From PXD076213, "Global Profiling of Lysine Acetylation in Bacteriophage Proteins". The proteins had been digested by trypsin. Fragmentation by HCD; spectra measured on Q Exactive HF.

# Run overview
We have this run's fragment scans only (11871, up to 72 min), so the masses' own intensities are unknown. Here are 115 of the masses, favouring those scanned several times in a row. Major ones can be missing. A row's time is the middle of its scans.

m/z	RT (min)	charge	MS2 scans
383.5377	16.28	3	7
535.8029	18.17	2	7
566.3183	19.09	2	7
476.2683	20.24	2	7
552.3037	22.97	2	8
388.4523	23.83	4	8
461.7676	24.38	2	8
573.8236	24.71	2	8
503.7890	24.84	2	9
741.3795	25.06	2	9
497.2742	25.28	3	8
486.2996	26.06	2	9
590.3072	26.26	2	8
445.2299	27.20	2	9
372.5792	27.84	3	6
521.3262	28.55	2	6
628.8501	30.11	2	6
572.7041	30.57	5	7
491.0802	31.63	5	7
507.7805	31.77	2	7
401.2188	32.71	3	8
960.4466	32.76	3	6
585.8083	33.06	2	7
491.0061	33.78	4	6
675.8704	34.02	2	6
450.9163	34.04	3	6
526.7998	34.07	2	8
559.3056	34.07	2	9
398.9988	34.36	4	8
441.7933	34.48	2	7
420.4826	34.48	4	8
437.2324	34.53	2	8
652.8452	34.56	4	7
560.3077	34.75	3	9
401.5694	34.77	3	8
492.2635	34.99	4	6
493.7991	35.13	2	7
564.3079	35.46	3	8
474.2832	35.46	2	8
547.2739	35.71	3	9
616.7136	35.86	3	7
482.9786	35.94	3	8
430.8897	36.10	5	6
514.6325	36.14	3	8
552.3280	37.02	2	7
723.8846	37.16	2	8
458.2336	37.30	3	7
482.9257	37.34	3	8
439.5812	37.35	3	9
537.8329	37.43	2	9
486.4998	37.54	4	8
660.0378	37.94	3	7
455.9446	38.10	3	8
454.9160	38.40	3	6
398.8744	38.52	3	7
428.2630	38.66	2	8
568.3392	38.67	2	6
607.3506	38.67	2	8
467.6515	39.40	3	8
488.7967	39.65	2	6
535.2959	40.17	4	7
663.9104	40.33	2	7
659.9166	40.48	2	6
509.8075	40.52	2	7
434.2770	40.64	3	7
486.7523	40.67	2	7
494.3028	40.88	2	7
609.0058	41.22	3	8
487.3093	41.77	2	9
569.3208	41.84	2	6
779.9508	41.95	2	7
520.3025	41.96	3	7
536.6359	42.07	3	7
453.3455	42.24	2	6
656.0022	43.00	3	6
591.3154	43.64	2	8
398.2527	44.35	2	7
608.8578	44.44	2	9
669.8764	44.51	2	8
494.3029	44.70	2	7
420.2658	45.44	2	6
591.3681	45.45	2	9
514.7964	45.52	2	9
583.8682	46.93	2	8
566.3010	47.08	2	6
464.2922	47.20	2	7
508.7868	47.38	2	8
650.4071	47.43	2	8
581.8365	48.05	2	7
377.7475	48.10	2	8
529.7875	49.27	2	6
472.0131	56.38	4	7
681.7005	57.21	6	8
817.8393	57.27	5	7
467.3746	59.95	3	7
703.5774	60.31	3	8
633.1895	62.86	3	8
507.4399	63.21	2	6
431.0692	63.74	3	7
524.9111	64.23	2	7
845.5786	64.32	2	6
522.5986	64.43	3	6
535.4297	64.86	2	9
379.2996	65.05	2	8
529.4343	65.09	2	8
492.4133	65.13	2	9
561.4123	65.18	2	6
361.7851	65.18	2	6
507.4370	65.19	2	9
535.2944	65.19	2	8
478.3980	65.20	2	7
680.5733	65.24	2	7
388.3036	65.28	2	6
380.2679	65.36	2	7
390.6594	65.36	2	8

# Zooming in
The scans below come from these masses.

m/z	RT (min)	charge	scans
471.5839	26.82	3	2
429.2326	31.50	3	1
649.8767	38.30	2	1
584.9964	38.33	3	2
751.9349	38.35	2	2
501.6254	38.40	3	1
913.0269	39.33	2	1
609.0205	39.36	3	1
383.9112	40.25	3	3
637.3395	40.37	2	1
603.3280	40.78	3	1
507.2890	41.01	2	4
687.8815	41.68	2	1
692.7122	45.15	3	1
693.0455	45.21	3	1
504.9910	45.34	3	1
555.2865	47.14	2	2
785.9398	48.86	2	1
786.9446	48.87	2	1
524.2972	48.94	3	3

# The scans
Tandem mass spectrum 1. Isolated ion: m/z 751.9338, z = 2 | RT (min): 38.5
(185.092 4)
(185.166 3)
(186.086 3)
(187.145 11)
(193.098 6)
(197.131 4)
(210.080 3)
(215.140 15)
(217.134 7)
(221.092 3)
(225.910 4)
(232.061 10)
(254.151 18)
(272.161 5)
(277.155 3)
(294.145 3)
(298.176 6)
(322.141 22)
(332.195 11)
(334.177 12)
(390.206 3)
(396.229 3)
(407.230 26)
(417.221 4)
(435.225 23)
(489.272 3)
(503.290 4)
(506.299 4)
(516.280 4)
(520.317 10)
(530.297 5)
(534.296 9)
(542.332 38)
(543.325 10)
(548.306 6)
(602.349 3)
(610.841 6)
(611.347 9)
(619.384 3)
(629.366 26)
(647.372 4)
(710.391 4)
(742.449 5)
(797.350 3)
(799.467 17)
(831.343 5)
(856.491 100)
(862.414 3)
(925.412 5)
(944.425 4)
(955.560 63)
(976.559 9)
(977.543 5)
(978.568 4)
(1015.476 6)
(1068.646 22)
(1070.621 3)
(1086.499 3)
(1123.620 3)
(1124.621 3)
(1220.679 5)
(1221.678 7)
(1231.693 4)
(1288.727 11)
Possible peptides: {"LTGYLVGGISPLGQK": "99%"}
Interpreted peaks: 185.092 internal-SP, 186.086 internal-GQ, 187.145 a2, 193.098 internal-GY-CO, 197.131 b2-H2O, 215.140 b2, 221.092 internal-GY, 254.151 b3-H2O, 272.161 b3, 277.155 internal-YL, 298.176 internal-ISP, 322.141 internal-TGY, 332.195 y3, 334.177 internal-GYL, 407.230 a4, 417.221 b4-H2O, 435.225 b4, 520.317 a5, 530.297 b5-H2O, 542.332 y5, 548.306 b5, 611.347 y6-H2O, 619.384 a6, 629.366 y6, 647.372 b6, 742.449 y7, 799.467 y8, 856.491 y9, 955.560 y10, 1068.646 y11, 1231.693 y12, 1288.727 y13

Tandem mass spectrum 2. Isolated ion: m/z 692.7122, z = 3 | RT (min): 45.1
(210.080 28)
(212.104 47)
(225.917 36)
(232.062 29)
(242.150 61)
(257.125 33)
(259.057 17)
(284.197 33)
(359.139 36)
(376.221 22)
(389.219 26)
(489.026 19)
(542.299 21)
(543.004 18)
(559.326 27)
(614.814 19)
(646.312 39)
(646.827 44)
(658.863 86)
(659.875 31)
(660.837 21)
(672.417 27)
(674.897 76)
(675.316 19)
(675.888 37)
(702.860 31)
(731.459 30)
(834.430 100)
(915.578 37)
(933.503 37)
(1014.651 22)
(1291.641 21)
Possible peptides: {"IQFLGLLPNM[+15.9949]VSANSVTQK": "90%"}
Interpreted peaks: 242.150 b2, 284.197 internal-LGL, 359.139 internal-PNM[+15.9949], 376.221 y3, 389.219 b3, 542.299 b5-NH3, 559.326 b5, 646.312 y12(2+), 672.417 b6, 702.860 y13(2+), 834.430 y8, 933.503 y9, 1291.641 y12

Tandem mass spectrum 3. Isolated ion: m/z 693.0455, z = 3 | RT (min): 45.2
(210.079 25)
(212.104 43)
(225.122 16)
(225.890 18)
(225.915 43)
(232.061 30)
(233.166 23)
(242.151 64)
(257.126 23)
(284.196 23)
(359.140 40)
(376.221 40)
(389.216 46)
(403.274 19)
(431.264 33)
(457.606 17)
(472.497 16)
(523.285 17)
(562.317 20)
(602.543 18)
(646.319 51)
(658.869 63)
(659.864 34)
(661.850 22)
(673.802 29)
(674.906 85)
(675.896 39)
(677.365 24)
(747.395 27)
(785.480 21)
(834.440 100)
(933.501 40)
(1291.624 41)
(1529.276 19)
Possible peptides: {"IQFLGLLPNM[+15.9949]VSANSVTQK at M+1": "90%"}
Interpreted peaks: 225.122 b2-NH3, 242.151 b2, 284.196 internal-LGL, 359.140 internal-PNM[+15.9949], 376.221 y3, 389.216 b3, 431.264 internal-FLGL, 562.317 y5, 646.319 y12(2+), 747.395 y7, 785.480 b7, 834.440 y8, 933.501 y9, 1291.624 y12

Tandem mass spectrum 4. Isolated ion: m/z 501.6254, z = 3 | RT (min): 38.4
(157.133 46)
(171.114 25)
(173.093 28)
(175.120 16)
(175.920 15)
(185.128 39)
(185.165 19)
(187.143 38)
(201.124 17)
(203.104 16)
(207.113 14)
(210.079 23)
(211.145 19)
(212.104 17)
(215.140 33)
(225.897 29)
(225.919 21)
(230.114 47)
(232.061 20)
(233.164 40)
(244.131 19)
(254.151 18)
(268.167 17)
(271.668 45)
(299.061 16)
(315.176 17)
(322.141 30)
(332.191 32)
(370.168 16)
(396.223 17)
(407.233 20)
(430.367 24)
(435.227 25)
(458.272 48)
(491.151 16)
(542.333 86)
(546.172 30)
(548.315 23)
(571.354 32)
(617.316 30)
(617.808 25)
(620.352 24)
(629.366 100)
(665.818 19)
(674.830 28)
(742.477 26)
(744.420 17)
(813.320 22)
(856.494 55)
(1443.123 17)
The same neutral mass as scan 1, in a different charge state and at about the same time. The peaks in common include scan 1's b2, b4, b5, y3, y5, y6 and y9.
Possible peptides: {"LTGYLVGGISPLGQK": "99%"}
Interpreted peaks: 187.143 a2, 215.140 b2, 254.151 b3-H2O, 268.167 internal-PLG, 271.668 y5(2+), 322.141 internal-TGY, 332.191 y3, 396.223 internal-PLGQ, 407.233 a4, 435.227 b4, 542.333 y5, 548.315 b5, 629.366 y6, 856.494 y9

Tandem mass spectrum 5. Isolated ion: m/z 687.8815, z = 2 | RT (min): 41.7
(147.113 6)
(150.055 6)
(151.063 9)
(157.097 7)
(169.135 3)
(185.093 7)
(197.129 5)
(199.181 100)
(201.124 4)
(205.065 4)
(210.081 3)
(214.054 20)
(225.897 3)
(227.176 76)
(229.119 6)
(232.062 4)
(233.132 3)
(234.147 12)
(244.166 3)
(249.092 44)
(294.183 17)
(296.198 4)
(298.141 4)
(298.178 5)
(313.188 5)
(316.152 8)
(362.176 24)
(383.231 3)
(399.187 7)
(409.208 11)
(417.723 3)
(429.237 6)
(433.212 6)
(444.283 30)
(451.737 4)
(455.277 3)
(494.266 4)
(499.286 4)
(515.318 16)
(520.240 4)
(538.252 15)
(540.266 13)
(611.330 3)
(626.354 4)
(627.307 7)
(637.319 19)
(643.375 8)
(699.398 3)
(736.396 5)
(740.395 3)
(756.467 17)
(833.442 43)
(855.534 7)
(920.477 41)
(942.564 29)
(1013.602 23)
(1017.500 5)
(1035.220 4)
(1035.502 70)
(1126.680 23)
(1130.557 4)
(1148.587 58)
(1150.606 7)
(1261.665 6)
Possible peptides: {"TM[+15.9949]LASVLQAPISK": "90%"}
Interpreted peaks: 147.113 y1, 185.093 b2-CH4SO, 234.147 y2, 249.092 b2, 298.178 b3-CH4SO, 313.188 y6-H2O(2+), 362.176 b3, 433.212 b4, 444.283 y4, 515.318 y5, 520.240 b5, 626.354 y6-NH3, 643.375 y6, 756.467 y7, 855.534 y8, 942.564 y9, 1013.602 y10, 1126.680 y11

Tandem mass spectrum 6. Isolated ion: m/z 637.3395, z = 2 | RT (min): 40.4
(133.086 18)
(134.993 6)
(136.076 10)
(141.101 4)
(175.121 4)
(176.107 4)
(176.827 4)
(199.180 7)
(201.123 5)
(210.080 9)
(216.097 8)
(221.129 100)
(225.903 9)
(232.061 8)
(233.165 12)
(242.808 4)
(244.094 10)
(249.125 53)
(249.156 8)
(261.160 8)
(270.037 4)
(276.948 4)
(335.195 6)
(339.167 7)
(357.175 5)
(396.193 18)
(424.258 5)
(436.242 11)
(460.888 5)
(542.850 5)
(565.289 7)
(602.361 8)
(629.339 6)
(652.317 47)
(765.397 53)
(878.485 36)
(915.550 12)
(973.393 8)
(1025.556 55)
Possible peptides: {"TFFLLSETTSK": "99%"}
Interpreted peaks: 201.123 internal-LS, 221.129 a2, 233.165 internal-FL-CO, 249.125 b2, 261.160 internal-FL, 335.195 y3, 396.193 b3, 436.242 y4, 565.289 y5, 652.317 y6, 765.397 y7, 878.485 y8, 1025.556 y9

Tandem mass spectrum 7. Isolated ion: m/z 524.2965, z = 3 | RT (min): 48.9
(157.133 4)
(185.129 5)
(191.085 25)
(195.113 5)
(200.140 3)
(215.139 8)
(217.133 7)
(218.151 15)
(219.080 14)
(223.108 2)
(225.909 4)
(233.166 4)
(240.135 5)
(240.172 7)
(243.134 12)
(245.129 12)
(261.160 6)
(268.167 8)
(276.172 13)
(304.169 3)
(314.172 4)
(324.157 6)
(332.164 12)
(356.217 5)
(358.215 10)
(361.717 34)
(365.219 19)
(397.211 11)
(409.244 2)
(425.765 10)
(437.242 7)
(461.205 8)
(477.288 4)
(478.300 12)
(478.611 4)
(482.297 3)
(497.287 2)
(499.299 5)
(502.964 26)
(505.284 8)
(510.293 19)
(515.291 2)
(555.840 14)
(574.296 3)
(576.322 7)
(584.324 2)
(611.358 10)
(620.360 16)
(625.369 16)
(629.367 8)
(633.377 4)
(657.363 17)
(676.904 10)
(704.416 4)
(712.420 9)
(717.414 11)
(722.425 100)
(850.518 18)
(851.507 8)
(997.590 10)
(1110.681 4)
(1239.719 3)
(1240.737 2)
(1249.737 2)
Possible peptides: {"M[+15.9949]ALELFKPFIFAK": "99%"}
Interpreted peaks: 157.133 internal-AL-CO, 185.129 internal-AL, 191.085 a2, 200.140 y2-H2O, 215.139 internal-LE-CO, 217.133 internal-PF-CO, 218.151 y2, 219.080 b2, 233.166 internal-LF-CO, 243.134 internal-LE, 245.129 internal-PF, 261.160 internal-LF, 268.167 b3-CH4SO, 276.172 internal-FK, 304.169 a3, 314.172 internal-ALE, 332.164 b3, 356.217 internal-LEL, 358.215 internal-PFI, 361.717 y6(2+), 365.219 y3, 397.211 b4-CH4SO, 425.765 y7(2+), 461.205 b4, 478.300 y4, 499.299 y8(2+), 502.964 p-CH4SO(3+), 505.284 internal-PFIF, 510.293 b5-CH4SO, 555.840 y9(2+), 574.296 b5, 576.322 internal-PFIFA, 611.358 y10-H2O(2+), 620.360 y10(2+), 625.369 y5, 657.363 b6-CH4SO, 676.904 y11(2+), 712.420 y12(2+), 722.425 y6, 850.518 y7, 997.590 y8, 1110.681 y9, 1239.719 y10

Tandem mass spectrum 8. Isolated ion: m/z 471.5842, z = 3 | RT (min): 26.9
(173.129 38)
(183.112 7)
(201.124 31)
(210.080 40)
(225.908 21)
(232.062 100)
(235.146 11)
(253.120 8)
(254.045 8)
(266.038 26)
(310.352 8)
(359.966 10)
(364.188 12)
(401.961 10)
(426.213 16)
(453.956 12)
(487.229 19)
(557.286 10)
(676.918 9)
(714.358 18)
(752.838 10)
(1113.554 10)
Possible peptides: {"VTVYVHNLPHAY": "99%"}
Interpreted peaks: 173.129 a2, 183.112 b2-H2O, 201.124 b2, 253.120 y2, 364.188 internal-TVY, 426.213 y7(2+), 487.229 y4, 557.286 y9(2+), 714.358 y6, 1113.554 y9

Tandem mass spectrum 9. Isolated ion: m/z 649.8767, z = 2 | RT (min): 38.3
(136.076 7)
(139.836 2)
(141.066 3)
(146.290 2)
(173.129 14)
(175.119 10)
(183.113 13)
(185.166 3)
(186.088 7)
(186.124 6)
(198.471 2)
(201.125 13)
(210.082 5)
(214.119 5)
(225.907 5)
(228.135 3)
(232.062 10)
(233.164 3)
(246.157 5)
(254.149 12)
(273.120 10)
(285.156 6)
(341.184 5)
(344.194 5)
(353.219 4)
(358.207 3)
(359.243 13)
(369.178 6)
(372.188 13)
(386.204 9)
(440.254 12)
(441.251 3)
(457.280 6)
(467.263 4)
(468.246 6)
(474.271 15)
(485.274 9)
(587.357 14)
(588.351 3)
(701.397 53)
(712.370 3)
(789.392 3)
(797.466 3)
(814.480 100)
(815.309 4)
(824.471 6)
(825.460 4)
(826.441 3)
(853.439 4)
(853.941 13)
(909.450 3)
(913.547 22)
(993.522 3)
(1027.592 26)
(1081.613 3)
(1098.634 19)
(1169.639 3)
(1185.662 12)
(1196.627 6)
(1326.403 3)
Possible peptides: {"LSANVLNIDIAR": "99%"}
Interpreted peaks: 173.129 a2, 175.119 y1, 183.113 b2-H2O, 186.088 internal-AN, 186.124 internal-NV-CO, 201.125 b2, 214.119 internal-NV, 228.135 internal-LN, 246.157 y2, 254.149 b3-H2O, 273.120 internal-SAN, 285.156 internal-ANV, 358.207 a4, 359.243 y3, 369.178 b4-NH3, 372.188 internal-SANV, 386.204 b4, 457.280 y8(2+), 467.263 b5-H2O, 468.246 b5-NH3, 474.271 y4, 485.274 b5, 587.357 y5, 701.397 y6, 797.466 y7-NH3, 814.480 y7, 913.547 y8, 1027.592 y9, 1081.613 y10-NH3, 1098.634 y10, 1185.662 y11

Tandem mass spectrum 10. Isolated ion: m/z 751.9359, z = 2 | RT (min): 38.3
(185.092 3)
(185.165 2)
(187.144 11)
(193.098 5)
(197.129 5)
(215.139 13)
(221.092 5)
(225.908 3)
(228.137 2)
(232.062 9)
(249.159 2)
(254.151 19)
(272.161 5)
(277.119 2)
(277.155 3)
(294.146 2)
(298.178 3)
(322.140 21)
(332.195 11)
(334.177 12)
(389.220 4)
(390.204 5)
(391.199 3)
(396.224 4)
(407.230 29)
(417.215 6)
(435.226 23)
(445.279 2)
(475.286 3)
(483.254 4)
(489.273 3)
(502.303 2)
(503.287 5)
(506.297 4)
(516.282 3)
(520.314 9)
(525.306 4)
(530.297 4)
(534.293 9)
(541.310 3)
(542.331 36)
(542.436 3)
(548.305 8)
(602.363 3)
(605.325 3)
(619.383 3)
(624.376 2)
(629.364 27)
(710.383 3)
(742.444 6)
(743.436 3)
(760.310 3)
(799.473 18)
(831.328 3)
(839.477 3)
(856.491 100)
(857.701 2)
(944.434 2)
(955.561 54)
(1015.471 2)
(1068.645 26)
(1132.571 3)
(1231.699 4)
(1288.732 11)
Same neutral mass as scan 4, at another charge and at about the same time. Recurring here: scan 4's b2, b4, b5, y3, y5, y6 and y9.
Possible peptides: {"LTGYLVGGISPLGQK": "99%"}
Interpreted peaks: 185.092 internal-SP, 187.144 a2, 193.098 internal-GY-CO, 197.129 b2-H2O, 215.139 b2, 221.092 internal-GY, 228.137 internal-GGI, 249.159 internal-YL-CO, 254.151 b3-H2O, 272.161 b3, 277.155 internal-YL, 298.178 internal-ISP, 322.140 internal-TGY, 332.195 y3, 334.177 internal-GYL, 396.224 internal-PLGQ, 407.230 a4, 417.215 b4-H2O, 435.226 b4, 445.279 y4, 520.314 a5, 525.306 y5-NH3, 530.297 b5-H2O, 542.331 y5, 548.305 b5, 629.364 y6, 742.444 y7, 799.473 y8, 856.491 y9, 955.561 y10, 1068.645 y11, 1231.699 y12, 1288.732 y13

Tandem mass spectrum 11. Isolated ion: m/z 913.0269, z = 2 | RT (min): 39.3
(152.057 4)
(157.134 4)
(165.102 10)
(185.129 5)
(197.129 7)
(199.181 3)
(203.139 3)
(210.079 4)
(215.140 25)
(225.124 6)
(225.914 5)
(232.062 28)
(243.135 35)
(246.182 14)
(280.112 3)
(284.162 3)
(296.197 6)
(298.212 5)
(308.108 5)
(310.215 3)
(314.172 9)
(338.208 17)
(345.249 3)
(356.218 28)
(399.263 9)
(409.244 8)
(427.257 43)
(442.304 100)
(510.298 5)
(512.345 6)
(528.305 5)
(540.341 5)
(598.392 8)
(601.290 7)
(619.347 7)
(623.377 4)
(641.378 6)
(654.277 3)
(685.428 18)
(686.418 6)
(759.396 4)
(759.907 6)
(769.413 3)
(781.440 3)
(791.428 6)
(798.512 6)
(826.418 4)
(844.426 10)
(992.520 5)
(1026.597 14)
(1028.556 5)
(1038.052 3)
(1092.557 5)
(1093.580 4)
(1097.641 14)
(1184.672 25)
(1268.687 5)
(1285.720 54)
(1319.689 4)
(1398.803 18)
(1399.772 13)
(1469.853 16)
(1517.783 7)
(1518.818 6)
Possible peptides: {"ELIAITSANNISGVPVVK": "99%"}
Interpreted peaks: 157.134 internal-IA-CO, 185.129 internal-IA, 197.129 internal-VP, 215.140 a2, 225.124 b2-H2O, 243.135 b2, 246.182 y2, 296.197 internal-VPV, 298.212 internal-LIA, 338.208 b3-H2O, 345.249 y3, 356.218 b3, 399.263 a4, 409.244 b4-H2O, 427.257 b4, 442.304 y4, 512.345 a5, 540.341 b5, 598.392 y6, 623.377 b6-H2O, 685.428 y7, 798.512 y8, 1026.597 y10, 1097.641 y11, 1184.672 y12, 1268.687 y13-NH3, 1285.720 y13, 1398.803 y14, 1469.853 y15

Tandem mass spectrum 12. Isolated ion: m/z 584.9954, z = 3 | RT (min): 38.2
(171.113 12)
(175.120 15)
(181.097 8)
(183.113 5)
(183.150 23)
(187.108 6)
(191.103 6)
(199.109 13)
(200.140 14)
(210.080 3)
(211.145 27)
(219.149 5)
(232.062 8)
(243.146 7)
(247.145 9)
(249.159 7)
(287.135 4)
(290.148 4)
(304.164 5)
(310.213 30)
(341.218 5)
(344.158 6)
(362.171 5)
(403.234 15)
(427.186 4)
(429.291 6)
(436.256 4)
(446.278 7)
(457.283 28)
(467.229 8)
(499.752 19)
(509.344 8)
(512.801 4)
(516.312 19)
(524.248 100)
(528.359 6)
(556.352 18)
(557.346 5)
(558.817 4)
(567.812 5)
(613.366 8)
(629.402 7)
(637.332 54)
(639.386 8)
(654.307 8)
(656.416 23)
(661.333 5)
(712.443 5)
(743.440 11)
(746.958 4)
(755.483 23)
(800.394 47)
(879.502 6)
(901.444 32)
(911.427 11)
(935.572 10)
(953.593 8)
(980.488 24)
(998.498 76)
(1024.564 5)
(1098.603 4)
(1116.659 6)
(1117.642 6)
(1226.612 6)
Possible peptides: {"AKPIVFVPTYIGYER": "99%"}
Interpreted peaks: 171.113 internal-IG, 175.120 y1, 181.097 internal-PT-H2O, 183.113 b2-NH3, 183.150 internal-PI-CO, 199.109 internal-PT, 200.140 b2, 211.145 internal-PI, 219.149 internal-VF-CO, 247.145 internal-VF, 287.135 y2-NH3, 304.164 y2, 310.213 internal-PIV, 362.171 internal-PTY, 457.283 internal-PIVF, 467.229 y3, 499.752 y8(2+), 509.344 b5, 524.248 y4, 556.352 internal-PIVFV, 637.332 y5, 639.386 b6-NH3, 656.416 b6, 755.483 b7, 800.394 y6, 901.444 y7, 935.572 b9-H2O, 953.593 b9, 980.488 y8-H2O, 998.498 y8, 1116.659 b10, 1226.612 y10-H2O

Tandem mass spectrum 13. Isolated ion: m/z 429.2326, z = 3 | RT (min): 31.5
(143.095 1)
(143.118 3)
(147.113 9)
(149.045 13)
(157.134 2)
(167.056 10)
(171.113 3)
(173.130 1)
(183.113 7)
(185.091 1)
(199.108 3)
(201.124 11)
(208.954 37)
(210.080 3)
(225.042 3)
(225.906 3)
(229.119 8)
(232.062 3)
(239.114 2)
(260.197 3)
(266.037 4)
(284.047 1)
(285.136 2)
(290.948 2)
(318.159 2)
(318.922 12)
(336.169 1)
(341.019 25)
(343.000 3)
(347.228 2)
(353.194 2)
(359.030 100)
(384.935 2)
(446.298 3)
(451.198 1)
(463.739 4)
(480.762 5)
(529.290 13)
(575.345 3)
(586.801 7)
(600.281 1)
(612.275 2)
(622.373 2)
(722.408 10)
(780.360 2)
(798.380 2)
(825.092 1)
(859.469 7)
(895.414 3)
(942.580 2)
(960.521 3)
Possible peptides: {"IDPTHFEVSLK": "99%"}
Interpreted peaks: 147.113 y1, 201.124 a2, 229.119 b2, 260.197 y2, 318.159 internal-PTH-H2O, 336.169 internal-PTH, 347.228 y3, 353.194 y6-NH3(2+), 446.298 y4, 480.762 y8(2+), 529.290 y9(2+), 575.345 y5, 586.801 y10(2+), 612.275 internal-PTHFE, 722.408 y6, 859.469 y7, 960.521 y8

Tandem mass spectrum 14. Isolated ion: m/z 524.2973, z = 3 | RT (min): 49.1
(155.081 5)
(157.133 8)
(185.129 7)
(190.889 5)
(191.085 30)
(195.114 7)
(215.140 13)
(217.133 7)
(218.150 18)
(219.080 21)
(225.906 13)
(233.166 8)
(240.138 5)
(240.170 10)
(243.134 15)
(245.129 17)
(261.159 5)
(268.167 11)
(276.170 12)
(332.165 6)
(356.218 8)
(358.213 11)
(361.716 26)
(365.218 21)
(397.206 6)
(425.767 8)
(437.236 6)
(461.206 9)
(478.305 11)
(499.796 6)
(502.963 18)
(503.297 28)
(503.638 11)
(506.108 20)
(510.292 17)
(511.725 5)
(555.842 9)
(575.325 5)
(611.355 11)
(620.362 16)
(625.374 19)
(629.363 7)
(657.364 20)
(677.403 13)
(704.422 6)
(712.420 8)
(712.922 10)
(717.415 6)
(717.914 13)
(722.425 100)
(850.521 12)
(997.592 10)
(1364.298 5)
Same precursor as scan 7 and at about the same time. Shared peaks include that scan's y6, y6(2+), y7, y7(2+), y8, y9(2+), y10(2+) and y12(2+).
Possible peptides: {"M[+15.9949]ALELFKPFIFAK": "99%"}
Interpreted peaks: 155.081 b2-CH4SO, 157.133 internal-AL-CO, 185.129 internal-AL, 191.085 a2, 215.140 internal-LE-CO, 217.133 internal-PF-CO, 218.150 y2, 219.080 b2, 233.166 internal-LF-CO, 243.134 internal-LE, 245.129 internal-PF, 261.159 internal-LF, 268.167 b3-CH4SO, 276.170 internal-FK, 332.165 b3, 356.218 internal-LEL, 358.213 internal-PFI, 361.716 y6(2+), 365.218 y3, 397.206 b4-CH4SO, 425.767 y7(2+), 461.206 b4, 478.305 y4, 502.963 p-CH4SO(3+), 503.297 p-CH4SO(3+)+i, 510.292 b5-CH4SO, 555.842 y9(2+), 611.355 y10-H2O(2+), 620.362 y10(2+), 625.374 y5, 657.364 b6-CH4SO, 712.420 y12(2+), 712.922 y12(2+)+i, 722.425 y6, 850.521 y7, 997.592 y8

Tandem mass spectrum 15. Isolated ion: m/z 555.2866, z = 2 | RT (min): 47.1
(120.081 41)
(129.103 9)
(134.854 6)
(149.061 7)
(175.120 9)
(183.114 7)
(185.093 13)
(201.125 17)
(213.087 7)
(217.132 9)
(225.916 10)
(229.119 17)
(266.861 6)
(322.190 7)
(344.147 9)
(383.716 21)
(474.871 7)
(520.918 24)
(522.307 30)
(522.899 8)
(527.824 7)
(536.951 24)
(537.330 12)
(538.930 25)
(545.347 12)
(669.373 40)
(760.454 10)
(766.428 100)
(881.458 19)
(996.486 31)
Possible peptides: {"LDDPFSLFR": "99%"}
Interpreted peaks: 120.081 Imm-F, 175.120 y1, 185.093 internal-DP-CO, 201.125 a2, 213.087 internal-DP, 229.119 b2, 322.190 y2, 344.147 b3, 383.716 y6(2+), 522.307 y4, 669.373 y5, 766.428 y6, 881.458 y7, 996.486 y8

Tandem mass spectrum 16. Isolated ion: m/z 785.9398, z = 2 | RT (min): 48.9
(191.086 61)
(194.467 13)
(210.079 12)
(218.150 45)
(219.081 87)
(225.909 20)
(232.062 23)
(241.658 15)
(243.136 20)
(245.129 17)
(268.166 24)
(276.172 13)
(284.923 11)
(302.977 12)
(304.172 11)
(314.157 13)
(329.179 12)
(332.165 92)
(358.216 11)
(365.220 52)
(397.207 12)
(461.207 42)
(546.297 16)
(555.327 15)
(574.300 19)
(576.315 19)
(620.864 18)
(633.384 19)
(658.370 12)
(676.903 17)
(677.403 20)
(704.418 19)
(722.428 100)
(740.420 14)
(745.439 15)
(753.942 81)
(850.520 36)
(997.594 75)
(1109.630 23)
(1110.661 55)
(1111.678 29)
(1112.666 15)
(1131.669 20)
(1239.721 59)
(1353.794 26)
Same neutral mass as scan 7, at another charge and at about the same time. The peaks in common include scan 7's y2, y3, y6, y7, y8, y9, y10 and y11(2+).
Possible peptides: {"M[+15.9949]ALELFKPFIFAK": "99%"}
Interpreted peaks: 191.086 a2, 218.150 y2, 219.081 b2, 243.136 internal-LE, 245.129 internal-PF, 268.166 b3-CH4SO, 276.172 internal-FK, 304.172 a3, 314.157 b3-H2O, 332.165 b3, 358.216 internal-PFI, 365.220 y3, 397.207 b4-CH4SO, 461.207 b4, 546.297 a5, 574.300 b5, 676.903 y11(2+), 677.403 y11(2+)+i, 722.428 y6, 753.942 p-CH4SO(2+), 850.520 y7, 997.594 y8, 1110.661 y9, 1239.721 y10

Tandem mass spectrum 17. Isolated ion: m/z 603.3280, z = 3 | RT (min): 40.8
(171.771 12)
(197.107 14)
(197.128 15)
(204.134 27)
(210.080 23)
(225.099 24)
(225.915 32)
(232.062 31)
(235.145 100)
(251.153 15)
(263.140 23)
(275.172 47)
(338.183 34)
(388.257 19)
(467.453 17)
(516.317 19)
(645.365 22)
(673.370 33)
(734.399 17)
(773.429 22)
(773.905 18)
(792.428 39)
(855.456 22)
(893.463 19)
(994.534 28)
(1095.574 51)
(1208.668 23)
Possible peptides: {"VYLSHLTTTFEQIAGK": "99%"}
Interpreted peaks: 204.134 y2, 225.099 internal-SH, 235.145 a2, 251.153 internal-HL, 263.140 b2, 275.172 y3, 338.183 internal-LSH, 388.257 y4, 516.317 y5, 645.365 y6, 673.370 y12(2+), 773.429 y14(2+), 792.428 y7, 893.463 y8, 994.534 y9, 1095.574 y10, 1208.668 y11

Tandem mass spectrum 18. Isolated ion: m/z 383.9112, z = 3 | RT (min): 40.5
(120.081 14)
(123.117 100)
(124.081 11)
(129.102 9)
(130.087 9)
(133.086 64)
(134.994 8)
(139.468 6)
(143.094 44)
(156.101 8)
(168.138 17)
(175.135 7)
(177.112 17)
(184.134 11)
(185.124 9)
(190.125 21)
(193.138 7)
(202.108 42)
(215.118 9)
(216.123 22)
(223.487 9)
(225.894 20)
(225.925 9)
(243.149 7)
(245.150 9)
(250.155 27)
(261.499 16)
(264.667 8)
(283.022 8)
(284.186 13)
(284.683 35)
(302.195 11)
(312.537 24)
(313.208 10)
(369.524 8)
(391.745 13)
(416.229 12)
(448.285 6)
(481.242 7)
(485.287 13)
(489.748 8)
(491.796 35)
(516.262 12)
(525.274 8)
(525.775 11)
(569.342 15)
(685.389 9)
Possible peptides: unassigned

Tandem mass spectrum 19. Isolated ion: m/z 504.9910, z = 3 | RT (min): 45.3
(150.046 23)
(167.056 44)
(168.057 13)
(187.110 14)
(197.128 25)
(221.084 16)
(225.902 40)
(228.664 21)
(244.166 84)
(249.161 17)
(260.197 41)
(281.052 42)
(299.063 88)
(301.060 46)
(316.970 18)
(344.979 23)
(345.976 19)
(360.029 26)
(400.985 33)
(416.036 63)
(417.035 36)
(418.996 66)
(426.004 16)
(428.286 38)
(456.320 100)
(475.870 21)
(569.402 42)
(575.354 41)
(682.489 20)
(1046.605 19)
Possible peptides: {"KSVLFQQLLPVIK": "99%"}
Interpreted peaks: 228.664 y4(2+), 260.197 y2, 428.286 b4, 456.320 y4, 569.402 y5, 575.354 b5, 682.489 y6

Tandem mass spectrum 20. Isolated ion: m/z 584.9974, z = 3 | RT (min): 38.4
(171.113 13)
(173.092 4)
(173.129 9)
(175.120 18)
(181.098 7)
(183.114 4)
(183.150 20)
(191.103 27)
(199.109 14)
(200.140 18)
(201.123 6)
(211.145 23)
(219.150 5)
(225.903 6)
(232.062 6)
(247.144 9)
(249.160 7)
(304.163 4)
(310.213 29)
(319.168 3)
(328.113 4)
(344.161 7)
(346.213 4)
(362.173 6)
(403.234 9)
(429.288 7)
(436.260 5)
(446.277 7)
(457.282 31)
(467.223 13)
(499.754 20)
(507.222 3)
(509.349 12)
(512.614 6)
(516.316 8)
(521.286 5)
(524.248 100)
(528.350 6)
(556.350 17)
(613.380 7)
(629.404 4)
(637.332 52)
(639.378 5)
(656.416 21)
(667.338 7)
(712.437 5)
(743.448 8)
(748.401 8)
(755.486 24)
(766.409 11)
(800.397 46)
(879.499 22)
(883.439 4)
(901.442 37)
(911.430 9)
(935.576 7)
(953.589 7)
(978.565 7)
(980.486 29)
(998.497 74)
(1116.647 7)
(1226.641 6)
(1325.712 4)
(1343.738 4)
The same precursor as scan 12 and at about the same time. Recurring here: that scan's y2, y3, y4, y5, y6, y7, y8 and y8(2+).
Possible peptides: {"AKPIVFVPTYIGYER": "99%"}
Interpreted peaks: 171.113 internal-IG, 175.120 y1, 181.098 internal-PT-H2O, 183.114 b2-NH3, 183.150 internal-PI-CO, 199.109 internal-PT, 200.140 b2, 211.145 internal-PI, 219.150 internal-VF-CO, 247.144 internal-VF, 304.163 y2, 310.213 internal-PIV, 319.168 y5(2+), 344.161 internal-PTY-H2O, 346.213 internal-VFV, 362.173 internal-PTY, 457.282 internal-PIVF, 467.223 y3, 499.754 y8(2+), 507.222 y4-NH3, 509.349 b5, 524.248 y4, 556.350 internal-PIVFV, 637.332 y5, 656.416 b6, 755.486 b7, 800.397 y6, 883.439 y7-H2O, 901.442 y7, 935.576 b9-H2O, 953.589 b9, 980.486 y8-H2O, 998.497 y8, 1116.647 b10, 1226.641 y10-H2O

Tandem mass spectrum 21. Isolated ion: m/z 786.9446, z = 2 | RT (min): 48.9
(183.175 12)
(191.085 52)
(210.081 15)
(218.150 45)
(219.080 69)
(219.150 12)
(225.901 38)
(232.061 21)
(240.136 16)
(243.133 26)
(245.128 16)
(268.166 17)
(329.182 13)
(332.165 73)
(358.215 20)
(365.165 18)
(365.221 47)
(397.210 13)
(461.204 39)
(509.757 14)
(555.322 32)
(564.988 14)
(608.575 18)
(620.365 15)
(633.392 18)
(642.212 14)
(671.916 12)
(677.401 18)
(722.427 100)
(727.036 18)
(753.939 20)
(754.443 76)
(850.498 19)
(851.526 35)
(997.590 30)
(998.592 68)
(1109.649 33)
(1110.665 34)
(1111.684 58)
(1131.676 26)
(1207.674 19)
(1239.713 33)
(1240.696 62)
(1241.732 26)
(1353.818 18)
Possible peptides: {"M[+15.9949]ALELFKPFIFAK at M+2": "99%"}
Interpreted peaks: 191.085 a2, 218.150 y2, 219.080 b2, 268.166 b3-CH4SO, 332.165 b3, 358.215 internal-PFI, 365.221 y3, 397.210 b4-CH4SO, 461.204 b4, 620.365 y10(2+), 722.427 y6, 753.939 p-CH4SO(2+), 754.443 p-CH4SO(2+)+i, 997.590 y8, 998.592 y8+i, 1110.665 y9, 1239.713 y10

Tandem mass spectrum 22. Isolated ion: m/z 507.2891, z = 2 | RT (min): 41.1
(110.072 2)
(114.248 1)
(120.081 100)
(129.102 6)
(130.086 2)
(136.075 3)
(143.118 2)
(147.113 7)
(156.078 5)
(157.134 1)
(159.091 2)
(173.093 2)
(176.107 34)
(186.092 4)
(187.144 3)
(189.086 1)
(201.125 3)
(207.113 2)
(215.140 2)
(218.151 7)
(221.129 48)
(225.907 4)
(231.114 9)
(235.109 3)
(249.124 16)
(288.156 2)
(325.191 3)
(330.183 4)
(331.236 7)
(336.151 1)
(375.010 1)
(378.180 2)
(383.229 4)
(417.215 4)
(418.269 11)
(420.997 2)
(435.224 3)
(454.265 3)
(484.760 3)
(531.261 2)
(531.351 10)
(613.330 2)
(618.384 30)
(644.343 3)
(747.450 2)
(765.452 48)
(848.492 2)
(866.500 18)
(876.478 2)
Possible peptides: none found

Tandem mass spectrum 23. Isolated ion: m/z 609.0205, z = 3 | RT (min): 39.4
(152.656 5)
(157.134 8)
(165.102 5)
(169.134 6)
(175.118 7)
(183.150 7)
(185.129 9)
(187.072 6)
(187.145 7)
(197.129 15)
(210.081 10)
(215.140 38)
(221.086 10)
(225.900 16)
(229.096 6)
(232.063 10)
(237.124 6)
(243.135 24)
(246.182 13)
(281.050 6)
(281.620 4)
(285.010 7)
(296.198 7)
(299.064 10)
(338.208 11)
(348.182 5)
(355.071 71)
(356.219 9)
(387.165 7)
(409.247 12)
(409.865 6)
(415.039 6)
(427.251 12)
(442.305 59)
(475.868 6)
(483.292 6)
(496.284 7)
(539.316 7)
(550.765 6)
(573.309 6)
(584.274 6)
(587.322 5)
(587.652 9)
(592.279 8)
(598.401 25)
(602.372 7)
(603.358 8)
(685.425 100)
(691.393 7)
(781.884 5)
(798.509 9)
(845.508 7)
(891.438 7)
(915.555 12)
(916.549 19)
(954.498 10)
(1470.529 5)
The same neutral mass as scan 11, in a different charge state and at about the same time. The peaks in common include that scan's b2, b3, b4, y2, y4, y6, y7 and y8.
Possible peptides: {"ELIAITSANNISGVPVVK": "90%"}
Interpreted peaks: 157.134 internal-IA-CO, 169.134 internal-VP-CO, 185.129 internal-IA, 197.129 internal-VP, 215.140 a2, 229.096 internal-NN, 243.135 b2, 246.182 y2, 296.198 internal-VPV, 338.208 b3-H2O, 356.219 b3, 387.165 internal-SANN, 409.247 b4-H2O, 427.251 b4, 442.305 y4, 598.401 y6, 685.425 y7, 691.393 y14-NH3(2+), 798.509 y8

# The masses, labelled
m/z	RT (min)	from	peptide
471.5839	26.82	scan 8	VTVYVHNLPHAY
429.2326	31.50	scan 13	IDPTHFEVSLK
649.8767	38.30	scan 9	LSANVLNIDIAR
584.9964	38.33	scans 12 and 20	AKPIVFVPTYIGYER
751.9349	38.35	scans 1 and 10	LTGYLVGGISPLGQK
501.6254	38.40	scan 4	LTGYLVGGISPLGQK
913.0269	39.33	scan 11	ELIAITSANNISGVPVVK
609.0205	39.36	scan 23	ELIAITSANNISGVPVVK
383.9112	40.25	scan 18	not assigned
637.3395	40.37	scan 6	TFFLLSETTSK
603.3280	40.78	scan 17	VYLSHLTTTFEQIAGK
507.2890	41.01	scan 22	not assigned
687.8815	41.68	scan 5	TM[+15.9949]LASVLQAPISK
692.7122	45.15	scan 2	IQFLGLLPNM[+15.9949]VSANSVTQK
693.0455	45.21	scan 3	IQFLGLLPNM[+15.9949]VSANSVTQK at M+1
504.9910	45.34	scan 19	KSVLFQQLLPVIK
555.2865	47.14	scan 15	LDDPFSLFR
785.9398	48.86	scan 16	M[+15.9949]ALELFKPFIFAK
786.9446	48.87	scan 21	M[+15.9949]ALELFKPFIFAK at M+2
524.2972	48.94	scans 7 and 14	M[+15.9949]ALELFKPFIFAK